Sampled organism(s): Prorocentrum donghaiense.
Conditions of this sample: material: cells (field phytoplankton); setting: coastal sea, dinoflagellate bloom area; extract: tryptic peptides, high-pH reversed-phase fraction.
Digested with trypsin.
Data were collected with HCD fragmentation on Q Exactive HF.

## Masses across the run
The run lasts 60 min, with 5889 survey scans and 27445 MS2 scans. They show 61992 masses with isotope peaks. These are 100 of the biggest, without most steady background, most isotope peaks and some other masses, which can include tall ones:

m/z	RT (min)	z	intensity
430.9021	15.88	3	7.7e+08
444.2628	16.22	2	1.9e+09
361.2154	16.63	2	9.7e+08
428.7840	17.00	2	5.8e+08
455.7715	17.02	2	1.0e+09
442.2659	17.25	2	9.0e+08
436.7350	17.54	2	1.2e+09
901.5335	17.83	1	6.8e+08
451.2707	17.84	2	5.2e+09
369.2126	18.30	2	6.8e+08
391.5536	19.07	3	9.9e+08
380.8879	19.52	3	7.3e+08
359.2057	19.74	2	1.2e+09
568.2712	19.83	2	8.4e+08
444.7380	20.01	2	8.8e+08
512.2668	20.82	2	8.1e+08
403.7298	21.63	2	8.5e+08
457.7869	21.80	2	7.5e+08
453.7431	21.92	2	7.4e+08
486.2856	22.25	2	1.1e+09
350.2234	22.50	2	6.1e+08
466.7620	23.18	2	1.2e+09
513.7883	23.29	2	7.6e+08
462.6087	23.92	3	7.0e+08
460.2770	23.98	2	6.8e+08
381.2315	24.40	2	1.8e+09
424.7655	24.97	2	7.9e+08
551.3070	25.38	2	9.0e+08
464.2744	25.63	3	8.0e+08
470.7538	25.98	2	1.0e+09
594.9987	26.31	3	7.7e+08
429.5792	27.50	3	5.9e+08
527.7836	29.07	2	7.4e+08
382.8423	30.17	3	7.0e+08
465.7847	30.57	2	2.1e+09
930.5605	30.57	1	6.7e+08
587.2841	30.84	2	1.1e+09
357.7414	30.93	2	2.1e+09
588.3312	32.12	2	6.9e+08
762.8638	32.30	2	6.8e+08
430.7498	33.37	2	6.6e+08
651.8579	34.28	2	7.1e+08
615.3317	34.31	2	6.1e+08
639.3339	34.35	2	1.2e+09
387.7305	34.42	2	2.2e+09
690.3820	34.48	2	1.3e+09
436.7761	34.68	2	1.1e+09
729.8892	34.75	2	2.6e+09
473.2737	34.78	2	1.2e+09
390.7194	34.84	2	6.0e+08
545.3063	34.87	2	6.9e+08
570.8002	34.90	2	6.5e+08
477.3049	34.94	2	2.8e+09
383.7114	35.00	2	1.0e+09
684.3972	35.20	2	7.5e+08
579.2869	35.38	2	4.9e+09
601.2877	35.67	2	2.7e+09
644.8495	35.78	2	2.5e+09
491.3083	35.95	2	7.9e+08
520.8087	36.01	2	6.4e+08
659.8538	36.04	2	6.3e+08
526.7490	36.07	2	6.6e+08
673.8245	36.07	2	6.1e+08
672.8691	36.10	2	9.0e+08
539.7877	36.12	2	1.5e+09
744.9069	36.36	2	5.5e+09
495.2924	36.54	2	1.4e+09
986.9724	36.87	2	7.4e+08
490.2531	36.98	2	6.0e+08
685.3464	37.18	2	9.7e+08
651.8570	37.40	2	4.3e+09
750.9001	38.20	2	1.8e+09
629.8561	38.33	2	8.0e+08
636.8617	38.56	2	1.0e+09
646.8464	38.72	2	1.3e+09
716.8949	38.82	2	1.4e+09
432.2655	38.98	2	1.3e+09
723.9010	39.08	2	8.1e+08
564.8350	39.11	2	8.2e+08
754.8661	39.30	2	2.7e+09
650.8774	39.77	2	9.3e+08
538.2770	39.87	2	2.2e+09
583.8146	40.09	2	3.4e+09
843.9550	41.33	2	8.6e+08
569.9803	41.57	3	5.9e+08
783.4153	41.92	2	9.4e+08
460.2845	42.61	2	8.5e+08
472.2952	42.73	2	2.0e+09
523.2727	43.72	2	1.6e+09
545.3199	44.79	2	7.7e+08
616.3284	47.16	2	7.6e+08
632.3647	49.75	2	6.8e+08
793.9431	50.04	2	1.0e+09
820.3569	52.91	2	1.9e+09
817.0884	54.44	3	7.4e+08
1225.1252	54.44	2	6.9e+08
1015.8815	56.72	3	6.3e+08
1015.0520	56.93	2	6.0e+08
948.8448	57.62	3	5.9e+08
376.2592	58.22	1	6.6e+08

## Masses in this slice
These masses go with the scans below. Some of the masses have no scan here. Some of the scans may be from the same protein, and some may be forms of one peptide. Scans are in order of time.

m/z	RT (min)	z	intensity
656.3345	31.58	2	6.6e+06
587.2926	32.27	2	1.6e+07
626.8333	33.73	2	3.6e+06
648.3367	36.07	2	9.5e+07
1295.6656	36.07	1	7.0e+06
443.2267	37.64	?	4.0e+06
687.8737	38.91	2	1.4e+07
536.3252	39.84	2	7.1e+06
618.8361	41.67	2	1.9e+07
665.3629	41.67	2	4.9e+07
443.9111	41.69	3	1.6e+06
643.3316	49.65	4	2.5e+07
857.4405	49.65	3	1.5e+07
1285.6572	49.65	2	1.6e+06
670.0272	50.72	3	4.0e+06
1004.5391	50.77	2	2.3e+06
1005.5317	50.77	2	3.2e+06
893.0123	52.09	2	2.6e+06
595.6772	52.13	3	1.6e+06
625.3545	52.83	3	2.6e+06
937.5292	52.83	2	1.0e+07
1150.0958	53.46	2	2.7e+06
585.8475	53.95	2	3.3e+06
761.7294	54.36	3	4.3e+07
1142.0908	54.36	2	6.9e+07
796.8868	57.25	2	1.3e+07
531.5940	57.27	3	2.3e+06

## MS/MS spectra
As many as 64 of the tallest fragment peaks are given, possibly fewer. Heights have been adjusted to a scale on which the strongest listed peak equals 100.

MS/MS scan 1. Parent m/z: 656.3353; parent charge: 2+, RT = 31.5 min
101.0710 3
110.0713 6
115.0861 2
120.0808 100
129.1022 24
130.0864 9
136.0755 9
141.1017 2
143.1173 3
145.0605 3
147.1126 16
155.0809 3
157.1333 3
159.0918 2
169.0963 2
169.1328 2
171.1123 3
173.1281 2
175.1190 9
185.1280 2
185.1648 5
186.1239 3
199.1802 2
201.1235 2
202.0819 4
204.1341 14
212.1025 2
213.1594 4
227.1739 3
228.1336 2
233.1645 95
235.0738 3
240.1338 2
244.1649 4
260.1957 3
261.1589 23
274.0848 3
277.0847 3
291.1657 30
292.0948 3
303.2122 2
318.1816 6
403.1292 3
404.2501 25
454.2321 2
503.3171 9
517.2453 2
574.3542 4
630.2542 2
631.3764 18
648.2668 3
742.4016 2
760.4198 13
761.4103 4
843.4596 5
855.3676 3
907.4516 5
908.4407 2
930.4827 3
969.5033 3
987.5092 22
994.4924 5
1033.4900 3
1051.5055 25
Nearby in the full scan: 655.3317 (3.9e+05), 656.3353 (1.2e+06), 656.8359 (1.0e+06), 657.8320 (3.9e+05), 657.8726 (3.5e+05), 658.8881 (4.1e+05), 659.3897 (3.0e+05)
Match: FLGSM[Oxidation]EGAVLSGK - confident, 99%
From: Amine oxidase (PCOR1329_LOCUS6237, A0ABN9PY27, Prorocentrum cordatum)
Peak annotations: 120.0808 F immonium | 233.1645 a(2) | 291.1657 y(3) | 1051.5055 y(11) | 404.2501 y(4) | 129.1022 y(1)-H2O | 261.1589 b(2) | 987.5092 y(11)-CH4SO | 631.3764 y(7) | 147.1126 y(1) | 204.1341 y(2) | 760.4198 y(8) | 503.3171 y(5) | 130.0864 y(1)-NH3 | 318.1816 b(3) | 994.4924 y(10) | 185.1648 internal-VL-CO | 843.4596 y(9)-CH4SO | 907.4516 y(9) | 213.1594 internal-VL | 574.3542 y(6) | 186.1239 y(2)-H2O | 171.1123 internal-LG | 277.0847 internal-M[Oxidation]E | 292.0948 internal-GSM[Oxidation] | 274.0848 internal-GSM[Oxidation]-H2O | 143.1173 internal-LG-CO | 145.0605 internal-GS | 1033.4900 y(11)-H2O | 930.4827 y(10)-CH4SO | 235.0738 internal-SM[Oxidation] | 201.1235 internal-LS | 742.4016 y(8)-H2O | 517.2453 y(11)-H2O++ | 173.1281 internal-LS-CO | 454.2321 y(9)++ | 228.1336 internal-GAV

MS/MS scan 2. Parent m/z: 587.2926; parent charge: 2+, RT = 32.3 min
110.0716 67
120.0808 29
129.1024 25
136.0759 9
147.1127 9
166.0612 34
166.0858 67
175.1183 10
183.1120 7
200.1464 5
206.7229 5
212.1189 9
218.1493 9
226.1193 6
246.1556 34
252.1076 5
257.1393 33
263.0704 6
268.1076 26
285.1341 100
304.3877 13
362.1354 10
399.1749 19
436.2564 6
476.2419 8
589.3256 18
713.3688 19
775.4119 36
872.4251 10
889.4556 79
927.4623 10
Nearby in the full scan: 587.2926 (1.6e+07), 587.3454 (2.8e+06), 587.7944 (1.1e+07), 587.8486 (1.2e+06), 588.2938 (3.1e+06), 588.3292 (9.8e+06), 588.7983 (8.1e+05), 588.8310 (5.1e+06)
Match: FHNWLSE[Methyl]AR - fairly confident, 85%
From: Isoleucyl-tRNA synthetase (PCOR1329_LOCUS26076, A0ABN9S303, Prorocentrum cordatum)
Peak annotations: 285.1341 b(2) | 889.4556 y(7) | 110.0716 H immonium | 775.4119 y(6) | 246.1556 y(2) | 257.1393 a(2) | 120.0808 F immonium | 399.1749 b(3) | 589.3256 y(5) | 175.1183 y(1) | 872.4251 y(7)-NH3 | 476.2419 y(4) | 252.1076 internal-HN

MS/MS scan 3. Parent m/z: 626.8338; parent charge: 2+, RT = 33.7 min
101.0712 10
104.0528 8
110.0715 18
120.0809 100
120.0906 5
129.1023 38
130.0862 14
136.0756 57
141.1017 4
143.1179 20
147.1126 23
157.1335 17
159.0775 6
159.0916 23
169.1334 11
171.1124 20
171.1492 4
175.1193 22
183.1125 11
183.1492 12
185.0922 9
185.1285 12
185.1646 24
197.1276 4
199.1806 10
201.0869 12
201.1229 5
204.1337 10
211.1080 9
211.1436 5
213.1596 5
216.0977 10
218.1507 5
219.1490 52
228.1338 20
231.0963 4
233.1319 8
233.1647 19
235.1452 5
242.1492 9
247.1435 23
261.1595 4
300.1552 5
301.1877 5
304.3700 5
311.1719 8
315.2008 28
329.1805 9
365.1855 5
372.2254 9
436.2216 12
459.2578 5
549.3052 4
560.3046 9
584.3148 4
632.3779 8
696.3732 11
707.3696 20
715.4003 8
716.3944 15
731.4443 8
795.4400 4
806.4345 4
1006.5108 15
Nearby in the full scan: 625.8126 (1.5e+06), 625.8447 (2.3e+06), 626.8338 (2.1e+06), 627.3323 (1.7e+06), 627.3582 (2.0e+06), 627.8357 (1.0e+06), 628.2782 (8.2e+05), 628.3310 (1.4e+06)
Match: INTEVFIAM[Oxidation]AK - confident, 99%
From: Amine oxidase (PCOR1329_LOCUS6237, A0ABN9PY27, Prorocentrum cordatum)
Peak annotations: 120.0809 F immonium | 129.1023 y(1)-H2O | 147.1126 y(1) | 228.1338 b(2) | 130.0862 y(1)-NH3 | 436.2216 y(4) | 696.3732 y(6) | 329.1805 b(3) | 372.2254 y(4)-CH4SO | 211.1080 b(2)-NH3 | 632.3779 y(6)-CH4SO | 731.4443 y(7)-CH4SO | 104.0528 M immonium | 311.1719 b(3)-H2O | 218.1507 y(2) | 301.1877 a(3) | 365.1855 y(3) | 201.1229 y(2)-NH3 | 795.4400 y(7) | 549.3052 y(5)

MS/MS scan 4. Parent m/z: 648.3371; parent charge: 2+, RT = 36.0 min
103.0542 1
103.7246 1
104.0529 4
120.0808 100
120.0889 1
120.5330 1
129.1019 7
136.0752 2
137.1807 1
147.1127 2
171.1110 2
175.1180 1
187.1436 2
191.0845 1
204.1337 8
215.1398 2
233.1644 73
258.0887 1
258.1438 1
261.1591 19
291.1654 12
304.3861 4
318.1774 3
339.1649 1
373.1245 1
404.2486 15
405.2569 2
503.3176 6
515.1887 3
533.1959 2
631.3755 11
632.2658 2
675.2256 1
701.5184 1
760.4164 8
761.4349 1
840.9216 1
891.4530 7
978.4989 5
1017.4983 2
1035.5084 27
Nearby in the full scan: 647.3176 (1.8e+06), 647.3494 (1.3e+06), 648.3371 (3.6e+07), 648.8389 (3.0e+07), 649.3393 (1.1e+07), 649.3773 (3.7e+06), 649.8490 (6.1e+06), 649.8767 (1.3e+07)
Compared with scan 1, this peptide measures about 16.00 Da lighter. The peaks in common include that scan's b(3), y(1), y(2), y(3), y(4), y(5), y(7) and y(8). Moved by the same mass: scan 1's y(9) to 891.4530, y(10) to 978.4989, y(11) to 1035.5084.
Match: FLGSMEGAVLSGK - confident, 99%
From: Amine oxidase (PCOR1329_LOCUS6237, A0ABN9PY27, Prorocentrum cordatum)
Peak annotations: 120.0808 F immonium | 233.1644 a(2) | 1035.5084 y(11) | 261.1591 b(2) | 404.2486 y(4) | 291.1654 y(3) | 631.3755 y(7) | 204.1337 y(2) | 760.4164 y(8) | 891.4530 y(9) | 129.1019 y(1)-H2O | 503.3176 y(5) | 978.4989 y(10) | 104.0529 M immonium | 318.1774 b(3) | 171.1110 internal-LG | 1017.4983 y(11)-H2O | 147.1127 y(1) | 258.1438 internal-LGS

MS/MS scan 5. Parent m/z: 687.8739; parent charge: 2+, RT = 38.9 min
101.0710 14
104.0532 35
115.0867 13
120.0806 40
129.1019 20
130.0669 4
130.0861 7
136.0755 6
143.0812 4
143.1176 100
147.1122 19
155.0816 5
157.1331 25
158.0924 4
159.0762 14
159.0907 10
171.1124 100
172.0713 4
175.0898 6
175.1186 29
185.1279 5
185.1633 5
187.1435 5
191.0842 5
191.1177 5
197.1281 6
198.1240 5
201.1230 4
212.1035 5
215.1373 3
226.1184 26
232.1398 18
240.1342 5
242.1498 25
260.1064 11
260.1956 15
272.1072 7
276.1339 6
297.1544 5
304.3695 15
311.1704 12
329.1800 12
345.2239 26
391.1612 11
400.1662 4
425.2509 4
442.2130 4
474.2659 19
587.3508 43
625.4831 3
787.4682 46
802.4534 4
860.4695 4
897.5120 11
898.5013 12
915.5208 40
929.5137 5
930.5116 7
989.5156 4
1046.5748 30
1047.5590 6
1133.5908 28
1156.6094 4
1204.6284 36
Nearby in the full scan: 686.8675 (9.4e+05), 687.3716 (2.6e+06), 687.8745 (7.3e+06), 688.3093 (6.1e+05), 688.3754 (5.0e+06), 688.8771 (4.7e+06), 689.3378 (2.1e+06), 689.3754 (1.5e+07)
Match: AVASMQTVIELGR - confident, 99%
From: Isoleucyl-tRNA synthetase (PCOR1329_LOCUS26076, A0ABN9S303, Prorocentrum cordatum)
Peak annotations: 171.1124 b(2) | 143.1176 a(2) | 787.4682 y(7) | 587.3508 y(5) | 915.5208 y(8) | 1204.6284 y(11) | 104.0532 M immonium | 1046.5748 y(9) | 175.1186 y(1) | 1133.5908 y(10) | 345.2239 y(3) | 242.1498 b(3) | 474.2659 y(4) | 232.1398 y(2) | 101.0710 Q immonium | 159.0762 internal-AS | 329.1800 b(4) | 898.5013 y(8)-NH3 | 311.1704 b(4)-H2O | 897.5120 y(8)-H2O | 260.1064 internal-MQ | 442.2130 b(5)-H2O | 158.0924 y(1)-NH3 | 201.1230 internal-TV

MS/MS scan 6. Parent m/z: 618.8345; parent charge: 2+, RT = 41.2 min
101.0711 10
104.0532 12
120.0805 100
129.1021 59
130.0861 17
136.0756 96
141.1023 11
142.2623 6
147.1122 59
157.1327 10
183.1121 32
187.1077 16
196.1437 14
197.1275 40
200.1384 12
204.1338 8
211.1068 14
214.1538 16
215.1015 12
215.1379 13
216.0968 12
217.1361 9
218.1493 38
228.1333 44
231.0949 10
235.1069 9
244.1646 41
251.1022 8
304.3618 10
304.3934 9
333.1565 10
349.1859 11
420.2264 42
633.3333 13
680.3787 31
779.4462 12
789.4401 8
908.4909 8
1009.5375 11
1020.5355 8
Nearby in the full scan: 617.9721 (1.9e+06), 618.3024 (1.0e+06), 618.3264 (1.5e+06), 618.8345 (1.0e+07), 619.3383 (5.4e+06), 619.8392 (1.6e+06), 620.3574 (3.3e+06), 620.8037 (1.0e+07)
Against scan 3, this peptide measures about 16.00 Da lighter. The peaks in common include that scan's b(2), y(1) and y(2). Shifted by that mass: that scan's y(3) to 349.1859, y(4) to 420.2264, y(6) to 680.3787, y(7) to 779.4462.
Match: INTEVFIAMAK - confident, 99%
From: Amine oxidase (PCOR1329_LOCUS6237, A0ABN9PY27, Prorocentrum cordatum)
Peak annotations: 120.0805 F immonium | 147.1122 y(1) | 129.1021 y(1)-H2O | 228.1333 b(2) | 420.2264 y(4) | 218.1493 y(2) | 680.3787 y(6) | 130.0861 y(1)-NH3 | 211.1068 b(2)-NH3 | 200.1384 a(2) | 779.4462 y(7) | 104.0532 M immonium | 216.0968 internal-NT | 1009.5375 y(9) | 349.1859 y(3) | 231.0949 internal-TE | 908.4909 y(8)

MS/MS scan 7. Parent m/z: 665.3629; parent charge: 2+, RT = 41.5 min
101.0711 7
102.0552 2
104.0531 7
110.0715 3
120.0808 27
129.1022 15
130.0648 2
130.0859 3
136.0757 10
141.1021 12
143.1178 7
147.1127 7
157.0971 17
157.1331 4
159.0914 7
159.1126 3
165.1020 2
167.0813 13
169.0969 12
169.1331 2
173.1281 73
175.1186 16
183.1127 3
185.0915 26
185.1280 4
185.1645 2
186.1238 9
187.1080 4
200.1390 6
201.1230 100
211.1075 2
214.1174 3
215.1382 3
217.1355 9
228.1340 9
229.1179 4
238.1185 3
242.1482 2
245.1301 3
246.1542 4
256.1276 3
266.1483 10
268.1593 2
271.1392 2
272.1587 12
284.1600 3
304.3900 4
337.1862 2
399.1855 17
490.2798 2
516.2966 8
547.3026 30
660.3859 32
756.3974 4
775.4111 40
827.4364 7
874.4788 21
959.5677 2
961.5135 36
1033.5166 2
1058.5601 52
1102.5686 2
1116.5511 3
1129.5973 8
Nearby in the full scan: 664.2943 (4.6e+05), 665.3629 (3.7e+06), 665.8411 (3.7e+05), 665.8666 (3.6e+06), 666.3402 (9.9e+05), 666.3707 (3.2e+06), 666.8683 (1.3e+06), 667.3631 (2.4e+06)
Match: unidentified

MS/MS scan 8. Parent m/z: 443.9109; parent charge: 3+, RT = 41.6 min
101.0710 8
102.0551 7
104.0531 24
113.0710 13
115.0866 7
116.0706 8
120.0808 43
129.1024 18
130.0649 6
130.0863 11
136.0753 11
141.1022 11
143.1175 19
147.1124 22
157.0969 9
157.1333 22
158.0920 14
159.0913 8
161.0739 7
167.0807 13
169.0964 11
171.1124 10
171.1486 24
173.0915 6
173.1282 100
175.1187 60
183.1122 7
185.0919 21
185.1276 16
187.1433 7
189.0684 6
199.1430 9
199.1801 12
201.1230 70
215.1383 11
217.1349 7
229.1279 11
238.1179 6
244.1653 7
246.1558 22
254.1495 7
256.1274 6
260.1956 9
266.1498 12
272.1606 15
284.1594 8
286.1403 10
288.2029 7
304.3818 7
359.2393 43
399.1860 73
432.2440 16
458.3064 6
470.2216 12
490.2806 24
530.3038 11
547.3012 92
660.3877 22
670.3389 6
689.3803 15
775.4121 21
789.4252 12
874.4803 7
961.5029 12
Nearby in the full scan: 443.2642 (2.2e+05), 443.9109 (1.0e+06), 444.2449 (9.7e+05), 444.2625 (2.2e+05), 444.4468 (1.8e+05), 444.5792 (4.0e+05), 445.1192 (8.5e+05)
Match: no reliable match

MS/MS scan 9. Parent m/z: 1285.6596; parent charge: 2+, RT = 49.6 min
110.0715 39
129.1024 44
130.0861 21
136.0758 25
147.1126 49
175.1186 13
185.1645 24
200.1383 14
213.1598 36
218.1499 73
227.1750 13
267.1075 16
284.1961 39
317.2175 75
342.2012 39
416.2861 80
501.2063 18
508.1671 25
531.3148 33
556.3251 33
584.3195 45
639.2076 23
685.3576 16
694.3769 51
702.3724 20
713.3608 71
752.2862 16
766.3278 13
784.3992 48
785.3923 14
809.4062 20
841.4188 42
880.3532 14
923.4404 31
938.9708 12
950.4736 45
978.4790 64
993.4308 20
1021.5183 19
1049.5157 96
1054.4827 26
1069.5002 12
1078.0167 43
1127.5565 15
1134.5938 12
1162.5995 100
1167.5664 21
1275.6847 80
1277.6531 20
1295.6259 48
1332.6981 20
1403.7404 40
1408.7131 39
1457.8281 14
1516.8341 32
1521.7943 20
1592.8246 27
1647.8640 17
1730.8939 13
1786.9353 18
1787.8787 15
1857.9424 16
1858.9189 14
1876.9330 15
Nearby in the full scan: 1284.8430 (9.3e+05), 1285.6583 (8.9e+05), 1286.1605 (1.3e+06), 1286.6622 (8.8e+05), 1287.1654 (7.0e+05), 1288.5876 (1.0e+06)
Match: LVAYHEAGHAILGALMNDYDVVAK - confident, 99%
From: AAA+ ATPase domain-containing protein (PCOR1329_LOCUS51379, A0ABN9UTA5, Prorocentrum cordatum)
Peak annotations: 1162.5995 b(11) | 1049.5157 b(10) | 1275.6847 b(12) | 416.2861 y(4) | 317.2175 y(3) | 218.1499 y(2) | 713.3608 b(6) | 978.4790 b(9) | 694.3769 y(6) | 147.1126 y(1) | 784.3992 b(7) | 1295.6259 y(12) | 584.3195 b(5) | 129.1024 y(1)-H2O | 1078.0167 b(20)++ | 841.4188 b(8) | 1403.7404 b(14) | 110.0715 H immonium | 1408.7131 y(13) | 284.1961 b(3) | 213.1598 b(2) | 556.3251 a(5) | 531.3148 y(5) | 1516.8341 b(15) | 923.4404 y(8) | 1592.8246 y(15) | 1054.4827 y(9) | 136.0758 Y immonium | 508.1671 internal-NDYD | 185.1645 a(2) | 130.0861 y(1)-NH3 | 1167.5664 y(10) | 702.3724 b(14)++ | 809.4062 y(7) | 1332.6981 b(13) | 1521.7943 y(14) | 1021.5183 a(10) | 501.2063 internal-AYHE | 1647.8640 b(16) | 1857.9424 y(18) | 267.1075 internal-HE | 1127.5565 b(21)++ | 1876.9330 b(18) | 200.1383 y(2)-H2O | 1858.9189 b(18)-H2O | 227.1750 internal-IL | 1069.5002 b(20)-NH3++ | 938.9708 b(18)++

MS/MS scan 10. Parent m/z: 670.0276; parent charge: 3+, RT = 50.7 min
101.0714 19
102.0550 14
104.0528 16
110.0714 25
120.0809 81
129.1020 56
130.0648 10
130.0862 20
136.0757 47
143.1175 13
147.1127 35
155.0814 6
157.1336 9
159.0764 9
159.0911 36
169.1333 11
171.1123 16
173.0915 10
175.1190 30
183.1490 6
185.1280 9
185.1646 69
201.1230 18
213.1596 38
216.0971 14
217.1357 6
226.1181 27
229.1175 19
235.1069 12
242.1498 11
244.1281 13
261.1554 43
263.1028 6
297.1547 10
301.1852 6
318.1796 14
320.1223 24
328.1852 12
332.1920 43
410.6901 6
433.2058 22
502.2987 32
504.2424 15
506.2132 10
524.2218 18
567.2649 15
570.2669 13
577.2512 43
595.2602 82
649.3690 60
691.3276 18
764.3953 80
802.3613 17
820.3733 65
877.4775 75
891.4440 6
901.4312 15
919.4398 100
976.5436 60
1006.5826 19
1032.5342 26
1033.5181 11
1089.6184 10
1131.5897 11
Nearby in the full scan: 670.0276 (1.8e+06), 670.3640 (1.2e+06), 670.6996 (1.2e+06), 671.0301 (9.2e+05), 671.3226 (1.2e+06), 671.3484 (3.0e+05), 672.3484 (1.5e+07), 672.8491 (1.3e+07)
Match: EAWHAPQVIVIDFGLANK - confident, 99%
From: Protein kinase domain-containing protein (PCOR1329_LOCUS35770, A0ABN9T5H7, Prorocentrum cordatum)
Peak annotations: 919.4398 b(8) | 595.2602 b(5) | 120.0809 F immonium | 764.3953 y(7) | 877.4775 y(8) | 185.1646 internal-VI-CO | 820.3733 b(7) | 649.3690 y(6) | 976.5436 y(9) | 129.1020 y(1)-H2O | 261.1554 y(2) | 332.1920 y(3) | 577.2512 b(5)-H2O | 213.1596 internal-VI | 159.0911 W immonium | 147.1127 y(1) | 502.2987 y(5) | 226.1181 internal-PQ | 1032.5342 b(9) | 110.0714 H immonium | 320.1223 internal-DFG | 433.2058 internal-IDFG | 130.0862 y(1)-NH3 | 101.0714 Q immonium | 229.1175 internal-ID | 524.2218 b(4) | 201.1230 internal-ID-CO | 802.3613 b(7)-H2O | 171.1123 internal-GL | 567.2649 a(5) | 901.4312 b(8)-H2O | 102.0550 a(1) | 318.1796 internal-FGL | 244.1281 y(2)-NH3 | 143.1175 internal-GL-CO | 328.1852 internal-VID | 235.1069 internal-DF-CO | 242.1498 internal-GLA | 1131.5897 b(10) | 297.1547 internal-APQ | 506.2132 b(4)-H2O | 1089.6184 y(10) | 173.0915 a(2) | 157.1336 internal-LA-CO | 185.1280 internal-LA | 410.6901 b(7)++ | 891.4440 a(8) | 263.1028 internal-DF

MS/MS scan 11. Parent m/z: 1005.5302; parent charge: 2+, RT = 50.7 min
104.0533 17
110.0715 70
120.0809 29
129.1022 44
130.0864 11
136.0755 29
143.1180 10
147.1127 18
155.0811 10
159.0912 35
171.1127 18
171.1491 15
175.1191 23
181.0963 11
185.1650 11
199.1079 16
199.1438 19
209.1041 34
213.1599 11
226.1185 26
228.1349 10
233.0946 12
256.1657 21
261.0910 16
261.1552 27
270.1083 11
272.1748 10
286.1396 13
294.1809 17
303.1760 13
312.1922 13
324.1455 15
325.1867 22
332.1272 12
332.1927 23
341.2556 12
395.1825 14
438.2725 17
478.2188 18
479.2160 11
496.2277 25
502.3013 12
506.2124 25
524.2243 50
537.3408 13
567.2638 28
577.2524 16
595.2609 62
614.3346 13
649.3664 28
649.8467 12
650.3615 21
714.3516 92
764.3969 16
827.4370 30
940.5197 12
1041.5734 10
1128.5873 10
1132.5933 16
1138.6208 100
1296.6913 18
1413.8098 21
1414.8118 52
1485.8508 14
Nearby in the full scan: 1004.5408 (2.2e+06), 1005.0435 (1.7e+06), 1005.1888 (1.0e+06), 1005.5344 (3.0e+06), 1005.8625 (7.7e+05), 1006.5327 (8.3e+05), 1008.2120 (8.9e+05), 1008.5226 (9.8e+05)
Match: EAWHAPQ[Deamidated]VIVIDFGLANK with an M+1 precursor - fairly confident, 90%
From: Protein kinase domain-containing protein (PCOR1329_LOCUS35770, A0ABN9T5H7, Prorocentrum cordatum)
Peak annotations: 110.0715 H immonium | 595.2609 b(5) | 1414.8118 y(13) | 524.2243 b(4) | 129.1022 y(1)-H2O | 159.0912 W immonium | 120.0809 F immonium | 649.3664 y(6) | 261.1552 y(2) | 496.2277 a(4) | 506.2124 b(4)-H2O | 332.1927 y(3) | 650.3615 y(12)-H2O++ | 147.1127 y(1) | 764.3969 y(7) | 1132.5933 b(10) | 577.2524 b(5)-H2O | 395.1825 internal-AWH | 1485.8508 y(14) | 614.3346 b(11)-H2O++ | 502.3013 y(5) | 940.5197 y(17)++ | 130.0864 y(1)-NH3

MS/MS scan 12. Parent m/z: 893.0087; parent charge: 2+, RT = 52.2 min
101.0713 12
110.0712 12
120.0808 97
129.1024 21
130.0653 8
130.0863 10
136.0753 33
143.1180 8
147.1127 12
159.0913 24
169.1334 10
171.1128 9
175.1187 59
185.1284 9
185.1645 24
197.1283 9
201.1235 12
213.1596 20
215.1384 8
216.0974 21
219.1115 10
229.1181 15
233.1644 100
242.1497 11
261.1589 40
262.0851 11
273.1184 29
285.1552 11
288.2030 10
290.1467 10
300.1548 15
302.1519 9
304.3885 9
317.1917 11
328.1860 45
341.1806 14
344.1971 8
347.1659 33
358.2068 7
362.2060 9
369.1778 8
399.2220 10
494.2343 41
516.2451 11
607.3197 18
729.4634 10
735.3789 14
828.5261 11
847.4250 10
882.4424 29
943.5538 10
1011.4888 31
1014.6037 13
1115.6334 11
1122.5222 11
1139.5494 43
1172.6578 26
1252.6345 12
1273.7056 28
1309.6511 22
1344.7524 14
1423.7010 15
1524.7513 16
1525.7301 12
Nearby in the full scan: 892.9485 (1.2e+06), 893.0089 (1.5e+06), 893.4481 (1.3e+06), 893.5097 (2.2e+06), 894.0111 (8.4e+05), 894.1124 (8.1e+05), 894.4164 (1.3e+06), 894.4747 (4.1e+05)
Match: VLDLATGTADVSLLVAAR - confident, 99%
From: Ubiquinone biosynthesis methyltransferase COQ5 (PCOR1329_LOCUS46334, A0ABN9U949, Prorocentrum cordatum)
Peak annotations: 175.1187 y(1) | 328.1860 b(3) | 1273.7056 y(13) | 1172.6578 y(12) | 185.1645 a(2) | 213.1596 b(2) | 300.1548 internal-DLA | 1344.7524 y(14) | 1014.6037 y(10) | 828.5261 y(8) | 1115.6334 y(11) | 317.1917 y(3) | 242.1497 internal-VAA | 943.5538 y(9) | 729.4634 y(7)

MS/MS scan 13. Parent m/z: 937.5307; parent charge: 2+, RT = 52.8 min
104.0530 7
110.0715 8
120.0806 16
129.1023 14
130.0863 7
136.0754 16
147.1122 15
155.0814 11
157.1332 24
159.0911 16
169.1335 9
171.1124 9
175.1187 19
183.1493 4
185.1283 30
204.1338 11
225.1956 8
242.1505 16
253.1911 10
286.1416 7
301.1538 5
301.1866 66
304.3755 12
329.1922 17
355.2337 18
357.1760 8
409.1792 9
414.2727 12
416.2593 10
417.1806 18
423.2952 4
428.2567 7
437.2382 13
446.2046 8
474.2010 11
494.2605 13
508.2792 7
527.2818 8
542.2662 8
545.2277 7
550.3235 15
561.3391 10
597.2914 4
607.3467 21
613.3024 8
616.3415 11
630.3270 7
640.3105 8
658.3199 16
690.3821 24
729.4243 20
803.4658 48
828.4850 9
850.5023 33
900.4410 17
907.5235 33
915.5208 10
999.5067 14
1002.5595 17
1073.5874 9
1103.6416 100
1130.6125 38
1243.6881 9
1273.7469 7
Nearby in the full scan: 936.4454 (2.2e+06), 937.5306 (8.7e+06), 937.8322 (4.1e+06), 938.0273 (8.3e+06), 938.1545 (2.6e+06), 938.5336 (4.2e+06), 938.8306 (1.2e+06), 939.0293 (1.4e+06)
Match: AILGMDGLPVGPPLELPGK - confident, 99%
From: RRM domain-containing protein (PCOR1329_LOCUS48590, A0ABN9UHL7, Prorocentrum cordatum)
Peak annotations: 1103.6416 y(11) | 301.1866 y(3) | 907.5235 y(9) | 850.5023 y(8) | 185.1283 b(2) | 157.1332 a(2) | 607.3467 internal-PLELPG | 355.2337 b(4) | 417.1806 internal-LGMD | 658.3199 b(7) | 550.3235 internal-PPLEL | 147.1122 y(1) | 129.1023 y(1)-H2O | 437.2382 internal-PPLE | 414.2727 y(4) | 204.1338 y(2) | 561.3391 internal-PVGPPL | 640.3105 b(7)-H2O | 286.1416 internal-DGL | 630.3270 a(7) | 1273.7469 y(13) | 130.0863 y(1)-NH3 | 104.0530 M immonium

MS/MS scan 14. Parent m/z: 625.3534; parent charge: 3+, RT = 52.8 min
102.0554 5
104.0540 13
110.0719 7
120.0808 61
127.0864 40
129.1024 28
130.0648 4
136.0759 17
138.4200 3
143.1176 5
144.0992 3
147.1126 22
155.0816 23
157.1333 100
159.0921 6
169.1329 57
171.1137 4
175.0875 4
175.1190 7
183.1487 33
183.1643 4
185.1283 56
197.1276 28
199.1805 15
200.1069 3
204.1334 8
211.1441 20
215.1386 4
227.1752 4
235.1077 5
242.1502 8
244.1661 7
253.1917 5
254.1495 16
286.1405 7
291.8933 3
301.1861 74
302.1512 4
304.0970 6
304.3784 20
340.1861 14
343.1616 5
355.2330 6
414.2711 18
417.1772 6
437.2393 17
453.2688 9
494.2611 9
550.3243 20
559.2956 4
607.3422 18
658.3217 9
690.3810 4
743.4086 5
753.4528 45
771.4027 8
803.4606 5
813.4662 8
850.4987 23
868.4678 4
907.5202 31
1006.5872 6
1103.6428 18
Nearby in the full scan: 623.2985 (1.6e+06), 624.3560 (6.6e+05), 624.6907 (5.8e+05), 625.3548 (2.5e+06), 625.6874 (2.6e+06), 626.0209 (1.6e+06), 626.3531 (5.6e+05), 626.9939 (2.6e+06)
Same neutral mass as scan 13, at another charge and at about the same time. Recurring here: scan 13's b(7), y(1), y(2), y(3), y(4), y(8), y(9) and y(11).
Match: AILGMDGLPVGPPLELPGK - confident, 99%
From: RRM domain-containing protein (PCOR1329_LOCUS48590, A0ABN9UHL7, Prorocentrum cordatum)
Peak annotations: 157.1333 a(2) | 301.1861 y(3) | 169.1329 internal-PV-CO | 185.1283 b(2) | 753.4528 y(7) | 127.0864 internal-GP-CO | 183.1487 internal-LP-CO | 907.5202 y(9) | 129.1024 y(1)-H2O | 197.1276 internal-PV | 850.4987 y(8) | 155.0816 internal-GP | 147.1126 y(1) | 550.3243 internal-PPLEL | 211.1441 internal-LP | 1103.6428 y(11) | 607.3422 internal-PLELPG | 414.2711 y(4) | 437.2393 internal-PPLE | 254.1495 internal-PVG | 199.1805 internal-IL-CO | 340.1861 internal-PLE | 104.0540 M immonium | 453.2688 internal-PLEL | 658.3217 b(7) | 204.1334 y(2) | 771.4027 b(8) | 286.1405 internal-DGL | 304.0970 internal-GMD | 1006.5872 y(10) | 417.1772 internal-LGMD | 355.2330 b(4) | 102.0554 E immonium | 743.4086 a(8) | 143.1176 internal-LG-CO | 227.1752 internal-IL | 171.1137 internal-LG | 868.4678 b(9) | 302.1512 internal-LGM

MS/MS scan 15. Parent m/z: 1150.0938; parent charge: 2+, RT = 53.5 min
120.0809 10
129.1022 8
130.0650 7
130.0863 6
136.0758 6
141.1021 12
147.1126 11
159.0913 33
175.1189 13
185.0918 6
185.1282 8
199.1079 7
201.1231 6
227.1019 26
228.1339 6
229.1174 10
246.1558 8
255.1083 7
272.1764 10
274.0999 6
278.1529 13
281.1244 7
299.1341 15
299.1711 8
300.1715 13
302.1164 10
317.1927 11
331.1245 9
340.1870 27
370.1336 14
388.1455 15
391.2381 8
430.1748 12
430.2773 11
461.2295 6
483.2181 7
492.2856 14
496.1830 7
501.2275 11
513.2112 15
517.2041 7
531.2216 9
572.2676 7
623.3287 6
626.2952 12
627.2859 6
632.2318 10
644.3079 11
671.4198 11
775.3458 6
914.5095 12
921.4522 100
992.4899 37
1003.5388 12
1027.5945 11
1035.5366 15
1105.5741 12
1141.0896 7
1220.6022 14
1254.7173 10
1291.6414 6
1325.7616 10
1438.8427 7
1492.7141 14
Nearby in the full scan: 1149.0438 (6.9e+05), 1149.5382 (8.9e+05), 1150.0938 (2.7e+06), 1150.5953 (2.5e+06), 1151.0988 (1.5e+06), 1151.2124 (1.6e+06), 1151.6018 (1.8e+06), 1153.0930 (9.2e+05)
Match: QTPGM[Oxidation]SGADLANLLNEGAILAAR - fairly confident, 95%
From: AAA+ ATPase domain-containing protein (PCOR1329_LOCUS51379, A0ABN9UTA5, Prorocentrum cordatum)
Peak annotations: 1035.5366 y(21)++ | 513.2112 b(5)-H2O | 175.1189 y(1) | 914.5095 y(9) | 1003.5388 y(21)-CH4SO++ | 317.1927 y(3) | 1027.5945 y(10) | 430.2773 y(4) | 671.4198 y(7) | 302.1164 internal-PGM[Oxidation] | 1254.7173 y(12) | 1325.7616 y(13) | 531.2216 b(5) | 331.1245 internal-SGAD | 299.1711 a(3) | 246.1558 y(2) | 1141.0896 prec-H2O++ | 517.2041 internal-PGM[Oxidation]SGA | 1438.8427 y(14)

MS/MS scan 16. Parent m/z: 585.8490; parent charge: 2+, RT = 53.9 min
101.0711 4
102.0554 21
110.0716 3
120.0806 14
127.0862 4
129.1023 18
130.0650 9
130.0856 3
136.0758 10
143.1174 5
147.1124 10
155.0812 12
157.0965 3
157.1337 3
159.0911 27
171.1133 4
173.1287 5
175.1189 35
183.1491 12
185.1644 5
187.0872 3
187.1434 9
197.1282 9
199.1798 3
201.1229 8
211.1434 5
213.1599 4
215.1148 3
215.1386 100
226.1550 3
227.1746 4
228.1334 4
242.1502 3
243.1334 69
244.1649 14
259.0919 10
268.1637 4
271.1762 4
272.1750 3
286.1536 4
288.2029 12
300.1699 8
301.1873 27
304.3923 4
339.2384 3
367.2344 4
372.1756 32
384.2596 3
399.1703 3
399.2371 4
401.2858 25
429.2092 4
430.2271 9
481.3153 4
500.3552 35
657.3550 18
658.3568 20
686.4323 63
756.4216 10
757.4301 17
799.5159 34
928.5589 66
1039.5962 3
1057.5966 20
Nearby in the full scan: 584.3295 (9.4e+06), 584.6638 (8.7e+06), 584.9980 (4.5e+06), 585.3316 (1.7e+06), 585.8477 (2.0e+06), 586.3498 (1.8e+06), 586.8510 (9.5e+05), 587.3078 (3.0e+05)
Match: LEELWVLLR - confident, 99%
From: Nucleoporin Nup54 alpha-helical domain-containing protein (PCOR1329_LOCUS52675, A0ABN9UZG8, Prorocentrum cordatum)
Peak annotations: 215.1386 a(2) | 243.1334 b(2) | 928.5589 y(7) | 686.4323 y(5) | 500.3552 y(4) | 175.1189 y(1) | 799.5159 y(6) | 372.1756 b(3) | 159.0911 W immonium | 401.2858 y(3) | 102.0554 E immonium | 1057.5966 y(8) | 288.2029 y(2) | 259.0919 internal-EE | 300.1699 internal-LW | 185.1644 internal-VL-CO | 399.2371 internal-LWV | 227.1746 internal-LL | 271.1762 y(2)-NH3 | 286.1536 internal-WV | 429.2092 internal-ELW | 213.1599 internal-VL | 1039.5962 y(8)-H2O | 272.1750 internal-LW-CO | 384.2596 y(3)-NH3 | 199.1798 internal-LL-CO

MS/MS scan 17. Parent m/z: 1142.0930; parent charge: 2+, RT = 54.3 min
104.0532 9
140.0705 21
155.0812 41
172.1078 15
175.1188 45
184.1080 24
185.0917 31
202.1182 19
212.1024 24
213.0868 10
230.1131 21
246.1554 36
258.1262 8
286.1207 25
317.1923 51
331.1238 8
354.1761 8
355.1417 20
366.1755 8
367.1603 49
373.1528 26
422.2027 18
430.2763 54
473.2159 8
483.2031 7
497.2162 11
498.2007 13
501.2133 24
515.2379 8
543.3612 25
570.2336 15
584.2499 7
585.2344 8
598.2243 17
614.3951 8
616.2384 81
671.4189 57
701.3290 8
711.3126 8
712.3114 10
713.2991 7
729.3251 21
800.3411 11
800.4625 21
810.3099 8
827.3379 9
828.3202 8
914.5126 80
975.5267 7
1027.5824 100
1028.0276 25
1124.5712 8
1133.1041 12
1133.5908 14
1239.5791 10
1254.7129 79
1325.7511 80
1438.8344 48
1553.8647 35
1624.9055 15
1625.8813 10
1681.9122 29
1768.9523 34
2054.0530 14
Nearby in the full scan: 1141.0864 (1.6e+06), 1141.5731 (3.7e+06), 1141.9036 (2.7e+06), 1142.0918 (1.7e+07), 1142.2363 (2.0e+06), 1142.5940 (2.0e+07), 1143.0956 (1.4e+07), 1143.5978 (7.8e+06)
Match: unidentified

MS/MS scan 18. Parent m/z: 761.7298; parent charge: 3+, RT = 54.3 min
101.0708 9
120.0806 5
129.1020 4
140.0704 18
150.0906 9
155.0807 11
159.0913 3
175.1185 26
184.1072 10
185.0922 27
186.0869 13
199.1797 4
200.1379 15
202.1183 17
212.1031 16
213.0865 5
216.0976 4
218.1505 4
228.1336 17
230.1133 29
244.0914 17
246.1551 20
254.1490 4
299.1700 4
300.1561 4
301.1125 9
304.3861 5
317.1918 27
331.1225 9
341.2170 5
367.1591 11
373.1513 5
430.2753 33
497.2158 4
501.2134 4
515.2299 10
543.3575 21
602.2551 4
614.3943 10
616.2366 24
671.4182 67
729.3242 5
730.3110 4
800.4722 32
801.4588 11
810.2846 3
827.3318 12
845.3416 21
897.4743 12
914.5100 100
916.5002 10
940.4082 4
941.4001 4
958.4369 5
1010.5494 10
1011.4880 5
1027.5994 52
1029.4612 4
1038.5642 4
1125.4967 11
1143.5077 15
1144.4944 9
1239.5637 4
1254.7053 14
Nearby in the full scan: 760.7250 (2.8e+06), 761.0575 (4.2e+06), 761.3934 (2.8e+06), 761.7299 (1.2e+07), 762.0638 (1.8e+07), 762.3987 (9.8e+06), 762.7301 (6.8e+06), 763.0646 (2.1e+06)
Compared with scan 15, the neutral mass is about 16.01 Da lighter. The peaks in common include scan 15's y(1), y(2), y(3), y(4), y(7), y(9), y(10) and y(12).
Match: QTPGMSGADLANLLNEGAILAAR - fairly confident, 90%
From: AAA+ ATPase domain-containing protein (PCOR1329_LOCUS51379, A0ABN9UTA5, Prorocentrum cordatum)
Peak annotations: 914.5100 y(9) | 671.4182 y(7) | 1027.5994 y(10) | 430.2753 y(4) | 800.4722 y(8) | 230.1133 b(2) | 317.1918 y(3) | 175.1185 y(1) | 543.3575 y(5) | 845.3416 b(9) | 246.1551 y(2) | 244.0914 internal-NE | 202.1183 a(2) | 228.1336 internal-NL | 212.1031 b(2)-H2O | 1143.5077 b(12) | 200.1379 internal-NL-CO | 1254.7053 y(12) | 186.0869 internal-AN | 827.3318 b(9)-H2O | 897.4743 y(9)-NH3 | 1125.4967 b(12)-H2O | 367.1591 b(4)-NH3 | 155.0807 internal-PG | 1010.5494 y(10)-NH3 | 614.3943 y(6) | 515.2299 b(5) | 301.1125 internal-NEG | 331.1225 internal-SGAD | 101.0708 a(1) | 213.0865 b(2)-NH3 | 373.1513 internal-PGMS | 958.4369 b(10) | 341.2170 internal-NLL | 216.0976 internal-SGA | 602.2551 b(6) | 299.1700 a(3) | 730.3110 b(8) | 497.2158 b(5)-H2O | 501.2134 internal-PGMSGA | 1029.4612 b(11) | 941.4001 b(10)-NH3 | 300.1561 internal-ADL | 1239.5637 b(13)-NH3 | 940.4082 b(10)-H2O

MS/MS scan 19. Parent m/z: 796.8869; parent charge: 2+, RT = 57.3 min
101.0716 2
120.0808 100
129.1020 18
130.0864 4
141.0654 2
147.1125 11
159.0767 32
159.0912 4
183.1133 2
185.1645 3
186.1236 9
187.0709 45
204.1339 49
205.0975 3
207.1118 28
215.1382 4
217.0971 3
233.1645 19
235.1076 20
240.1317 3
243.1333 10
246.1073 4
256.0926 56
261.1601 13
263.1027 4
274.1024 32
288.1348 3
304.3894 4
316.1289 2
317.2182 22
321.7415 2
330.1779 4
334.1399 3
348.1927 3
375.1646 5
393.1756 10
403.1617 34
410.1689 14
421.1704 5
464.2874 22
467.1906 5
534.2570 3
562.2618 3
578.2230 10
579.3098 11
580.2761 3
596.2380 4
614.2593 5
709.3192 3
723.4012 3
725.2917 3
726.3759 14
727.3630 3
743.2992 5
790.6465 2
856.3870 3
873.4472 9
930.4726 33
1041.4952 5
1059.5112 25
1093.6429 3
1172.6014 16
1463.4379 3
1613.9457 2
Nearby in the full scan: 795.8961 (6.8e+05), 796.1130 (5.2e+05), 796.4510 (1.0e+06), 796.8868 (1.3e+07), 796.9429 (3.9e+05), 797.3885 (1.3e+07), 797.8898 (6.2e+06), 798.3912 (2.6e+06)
Match: DASFLEGFFDFIGK - confident, 99%
From: Uncharacterized protein (PCOR1329_LOCUS42219, A0ABN9TUJ8, Prorocentrum cordatum)
Peak annotations: 120.0808 F immonium | 256.0926 b(3)-H2O | 204.1339 y(2) | 187.0709 b(2) | 403.1617 b(4)-H2O | 930.4726 y(8) | 274.1024 b(3) | 159.0767 a(2) | 207.1118 internal-SF-CO | 1059.5112 y(9) | 317.2182 y(3) | 464.2874 y(4) | 235.1076 internal-SF | 233.1645 internal-FL-CO | 129.1020 y(1)-H2O | 1172.6014 y(10) | 726.3759 y(6) | 410.1689 internal-FFD | 261.1601 internal-FL | 579.3098 y(5) | 147.1125 y(1) | 243.1333 internal-LE | 393.1756 a(4) | 873.4472 y(7) | 186.1236 y(2)-H2O | 467.1906 internal-GFFD | 421.1704 b(4) | 1041.4952 y(9)-H2O | 130.0864 y(1)-NH3 | 215.1382 internal-LE-CO | 330.1779 internal-SFL-H2O | 263.1027 internal-FD | 246.1073 a(3) | 217.0971 internal-SF-H2O | 348.1927 internal-SFL | 334.1399 internal-EGF | 205.0975 internal-GF | 534.2570 b(5) | 316.1289 internal-EGF-H2O

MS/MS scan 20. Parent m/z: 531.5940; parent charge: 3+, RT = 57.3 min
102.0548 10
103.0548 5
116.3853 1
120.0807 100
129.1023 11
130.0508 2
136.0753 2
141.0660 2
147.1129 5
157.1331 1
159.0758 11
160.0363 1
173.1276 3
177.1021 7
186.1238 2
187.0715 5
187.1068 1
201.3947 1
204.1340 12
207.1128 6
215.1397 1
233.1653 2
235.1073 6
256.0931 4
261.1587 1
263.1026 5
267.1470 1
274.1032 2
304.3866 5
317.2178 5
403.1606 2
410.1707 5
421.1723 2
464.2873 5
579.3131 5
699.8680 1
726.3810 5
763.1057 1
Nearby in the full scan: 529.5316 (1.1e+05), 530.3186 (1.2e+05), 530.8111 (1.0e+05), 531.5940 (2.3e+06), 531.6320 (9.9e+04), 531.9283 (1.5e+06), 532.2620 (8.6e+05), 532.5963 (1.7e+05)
The same neutral mass as scan 19, in a different charge state and at about the same time. Recurring here: that scan's b(3), b(4), y(1), y(2), y(3), y(4), y(5) and y(6).
Match: DASFLEGFFDFIGK - confident, 99%
From: Uncharacterized protein (PCOR1329_LOCUS42219, A0ABN9TUJ8, Prorocentrum cordatum)
Peak annotations: 120.0807 F immonium | 204.1340 y(2) | 159.0758 a(2) | 129.1023 y(1)-H2O | 102.0548 E immonium | 207.1128 internal-SF-CO | 235.1073 internal-SF | 726.3810 y(6) | 187.0715 b(2) | 263.1026 internal-FD | 317.2178 y(3) | 410.1707 internal-FFD | 579.3131 y(5) | 464.2873 y(4) | 147.1129 y(1) | 256.0931 b(3)-H2O | 403.1606 b(4)-H2O | 274.1032 b(3) | 233.1653 internal-FL-CO | 186.1238 y(2)-H2O | 421.1723 b(4) | 261.1587 internal-FL | 187.1068 y(2)-NH3

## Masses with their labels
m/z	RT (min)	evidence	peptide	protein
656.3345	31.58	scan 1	FLGSM[Oxidation]EGAVLSGK	Amine oxidase (A0ABN9PY27)
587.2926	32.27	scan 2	FHNWLSE[Methyl]AR	Isoleucyl-tRNA synthetase (A0ABN9S303)
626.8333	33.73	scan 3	INTEVFIAM[Oxidation]AK	Amine oxidase (A0ABN9PY27)
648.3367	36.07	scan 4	FLGSMEGAVLSGK	Amine oxidase (A0ABN9PY27)
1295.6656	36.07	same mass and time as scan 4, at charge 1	FLGSMEGAVLSGK	Amine oxidase (A0ABN9PY27)
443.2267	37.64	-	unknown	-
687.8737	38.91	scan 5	AVASMQTVIELGR	Isoleucyl-tRNA synthetase (A0ABN9S303)
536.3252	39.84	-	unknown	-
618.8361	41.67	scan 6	INTEVFIAMAK	Amine oxidase (A0ABN9PY27)
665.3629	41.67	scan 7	unknown	-
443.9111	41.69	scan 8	unknown	-
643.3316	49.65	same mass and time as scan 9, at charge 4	LVAYHEAGHAILGALMNDYDVVAK	AAA+ ATPase domain-containing protein (A0ABN9UTA5)
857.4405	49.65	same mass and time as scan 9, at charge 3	LVAYHEAGHAILGALMNDYDVVAK	AAA+ ATPase domain-containing protein (A0ABN9UTA5)
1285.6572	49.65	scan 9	LVAYHEAGHAILGALMNDYDVVAK	AAA+ ATPase domain-containing protein (A0ABN9UTA5)
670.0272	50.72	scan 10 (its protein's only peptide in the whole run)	EAWHAPQVIVIDFGLANK	Protein kinase domain-containing protein (A0ABN9T5H7) (rests on one peptide)
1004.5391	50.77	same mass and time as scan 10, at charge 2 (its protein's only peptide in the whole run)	EAWHAPQVIVIDFGLANK	Protein kinase domain-containing protein (A0ABN9T5H7) (rests on one peptide)
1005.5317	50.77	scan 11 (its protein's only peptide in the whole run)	EAWHAPQ[Deamidated]VIVIDFGLANK with an M+1 precursor	Protein kinase domain-containing protein (A0ABN9T5H7) (rests on one peptide)
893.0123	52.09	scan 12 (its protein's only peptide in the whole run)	VLDLATGTADVSLLVAAR	Ubiquinone biosynthesis methyltransferase COQ5 (A0ABN9U949) (rests on one peptide)
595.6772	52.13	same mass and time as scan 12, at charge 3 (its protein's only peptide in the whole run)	VLDLATGTADVSLLVAAR	Ubiquinone biosynthesis methyltransferase COQ5 (A0ABN9U949) (rests on one peptide)
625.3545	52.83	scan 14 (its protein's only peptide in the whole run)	AILGMDGLPVGPPLELPGK	RRM domain-containing protein (A0ABN9UHL7) (rests on one peptide)
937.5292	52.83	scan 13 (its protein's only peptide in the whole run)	AILGMDGLPVGPPLELPGK	RRM domain-containing protein (A0ABN9UHL7) (rests on one peptide)
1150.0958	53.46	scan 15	QTPGM[Oxidation]SGADLANLLNEGAILAAR	AAA+ ATPase domain-containing protein (A0ABN9UTA5)
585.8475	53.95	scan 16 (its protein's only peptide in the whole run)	LEELWVLLR	Nucleoporin Nup54 alpha-helical domain-containing protein (A0ABN9UZG8) (rests on one peptide)
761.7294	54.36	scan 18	QTPGMSGADLANLLNEGAILAAR	AAA+ ATPase domain-containing protein (A0ABN9UTA5)
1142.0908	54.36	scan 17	unknown	-
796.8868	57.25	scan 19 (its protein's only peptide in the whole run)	DASFLEGFFDFIGK	Uncharacterized protein (A0ABN9TUJ8) (rests on one peptide)
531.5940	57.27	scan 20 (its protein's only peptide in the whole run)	DASFLEGFFDFIGK	Uncharacterized protein (A0ABN9TUJ8) (rests on one peptide)

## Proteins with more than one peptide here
- Scans 1, 3, 4 and 6: 2 peptides of Amine oxidase (PCOR1329_LOCUS6237, A0ABN9PY27, Prorocentrum cordatum). These scans cover residues 385-395 and 657-669 of its 740 residues.
- Scans 2 and 5: 2 peptides of Isoleucyl-tRNA synthetase (PCOR1329_LOCUS26076, A0ABN9S303, Prorocentrum cordatum). These scans cover residues 47-55 and 421-433 of its 965 residues.
- Scans 9, 15 and 18: 2 peptides of AAA+ ATPase domain-containing protein (PCOR1329_LOCUS51379, A0ABN9UTA5, Prorocentrum cordatum). These scans cover residues 317-339 and 375-398 of its 569 residues.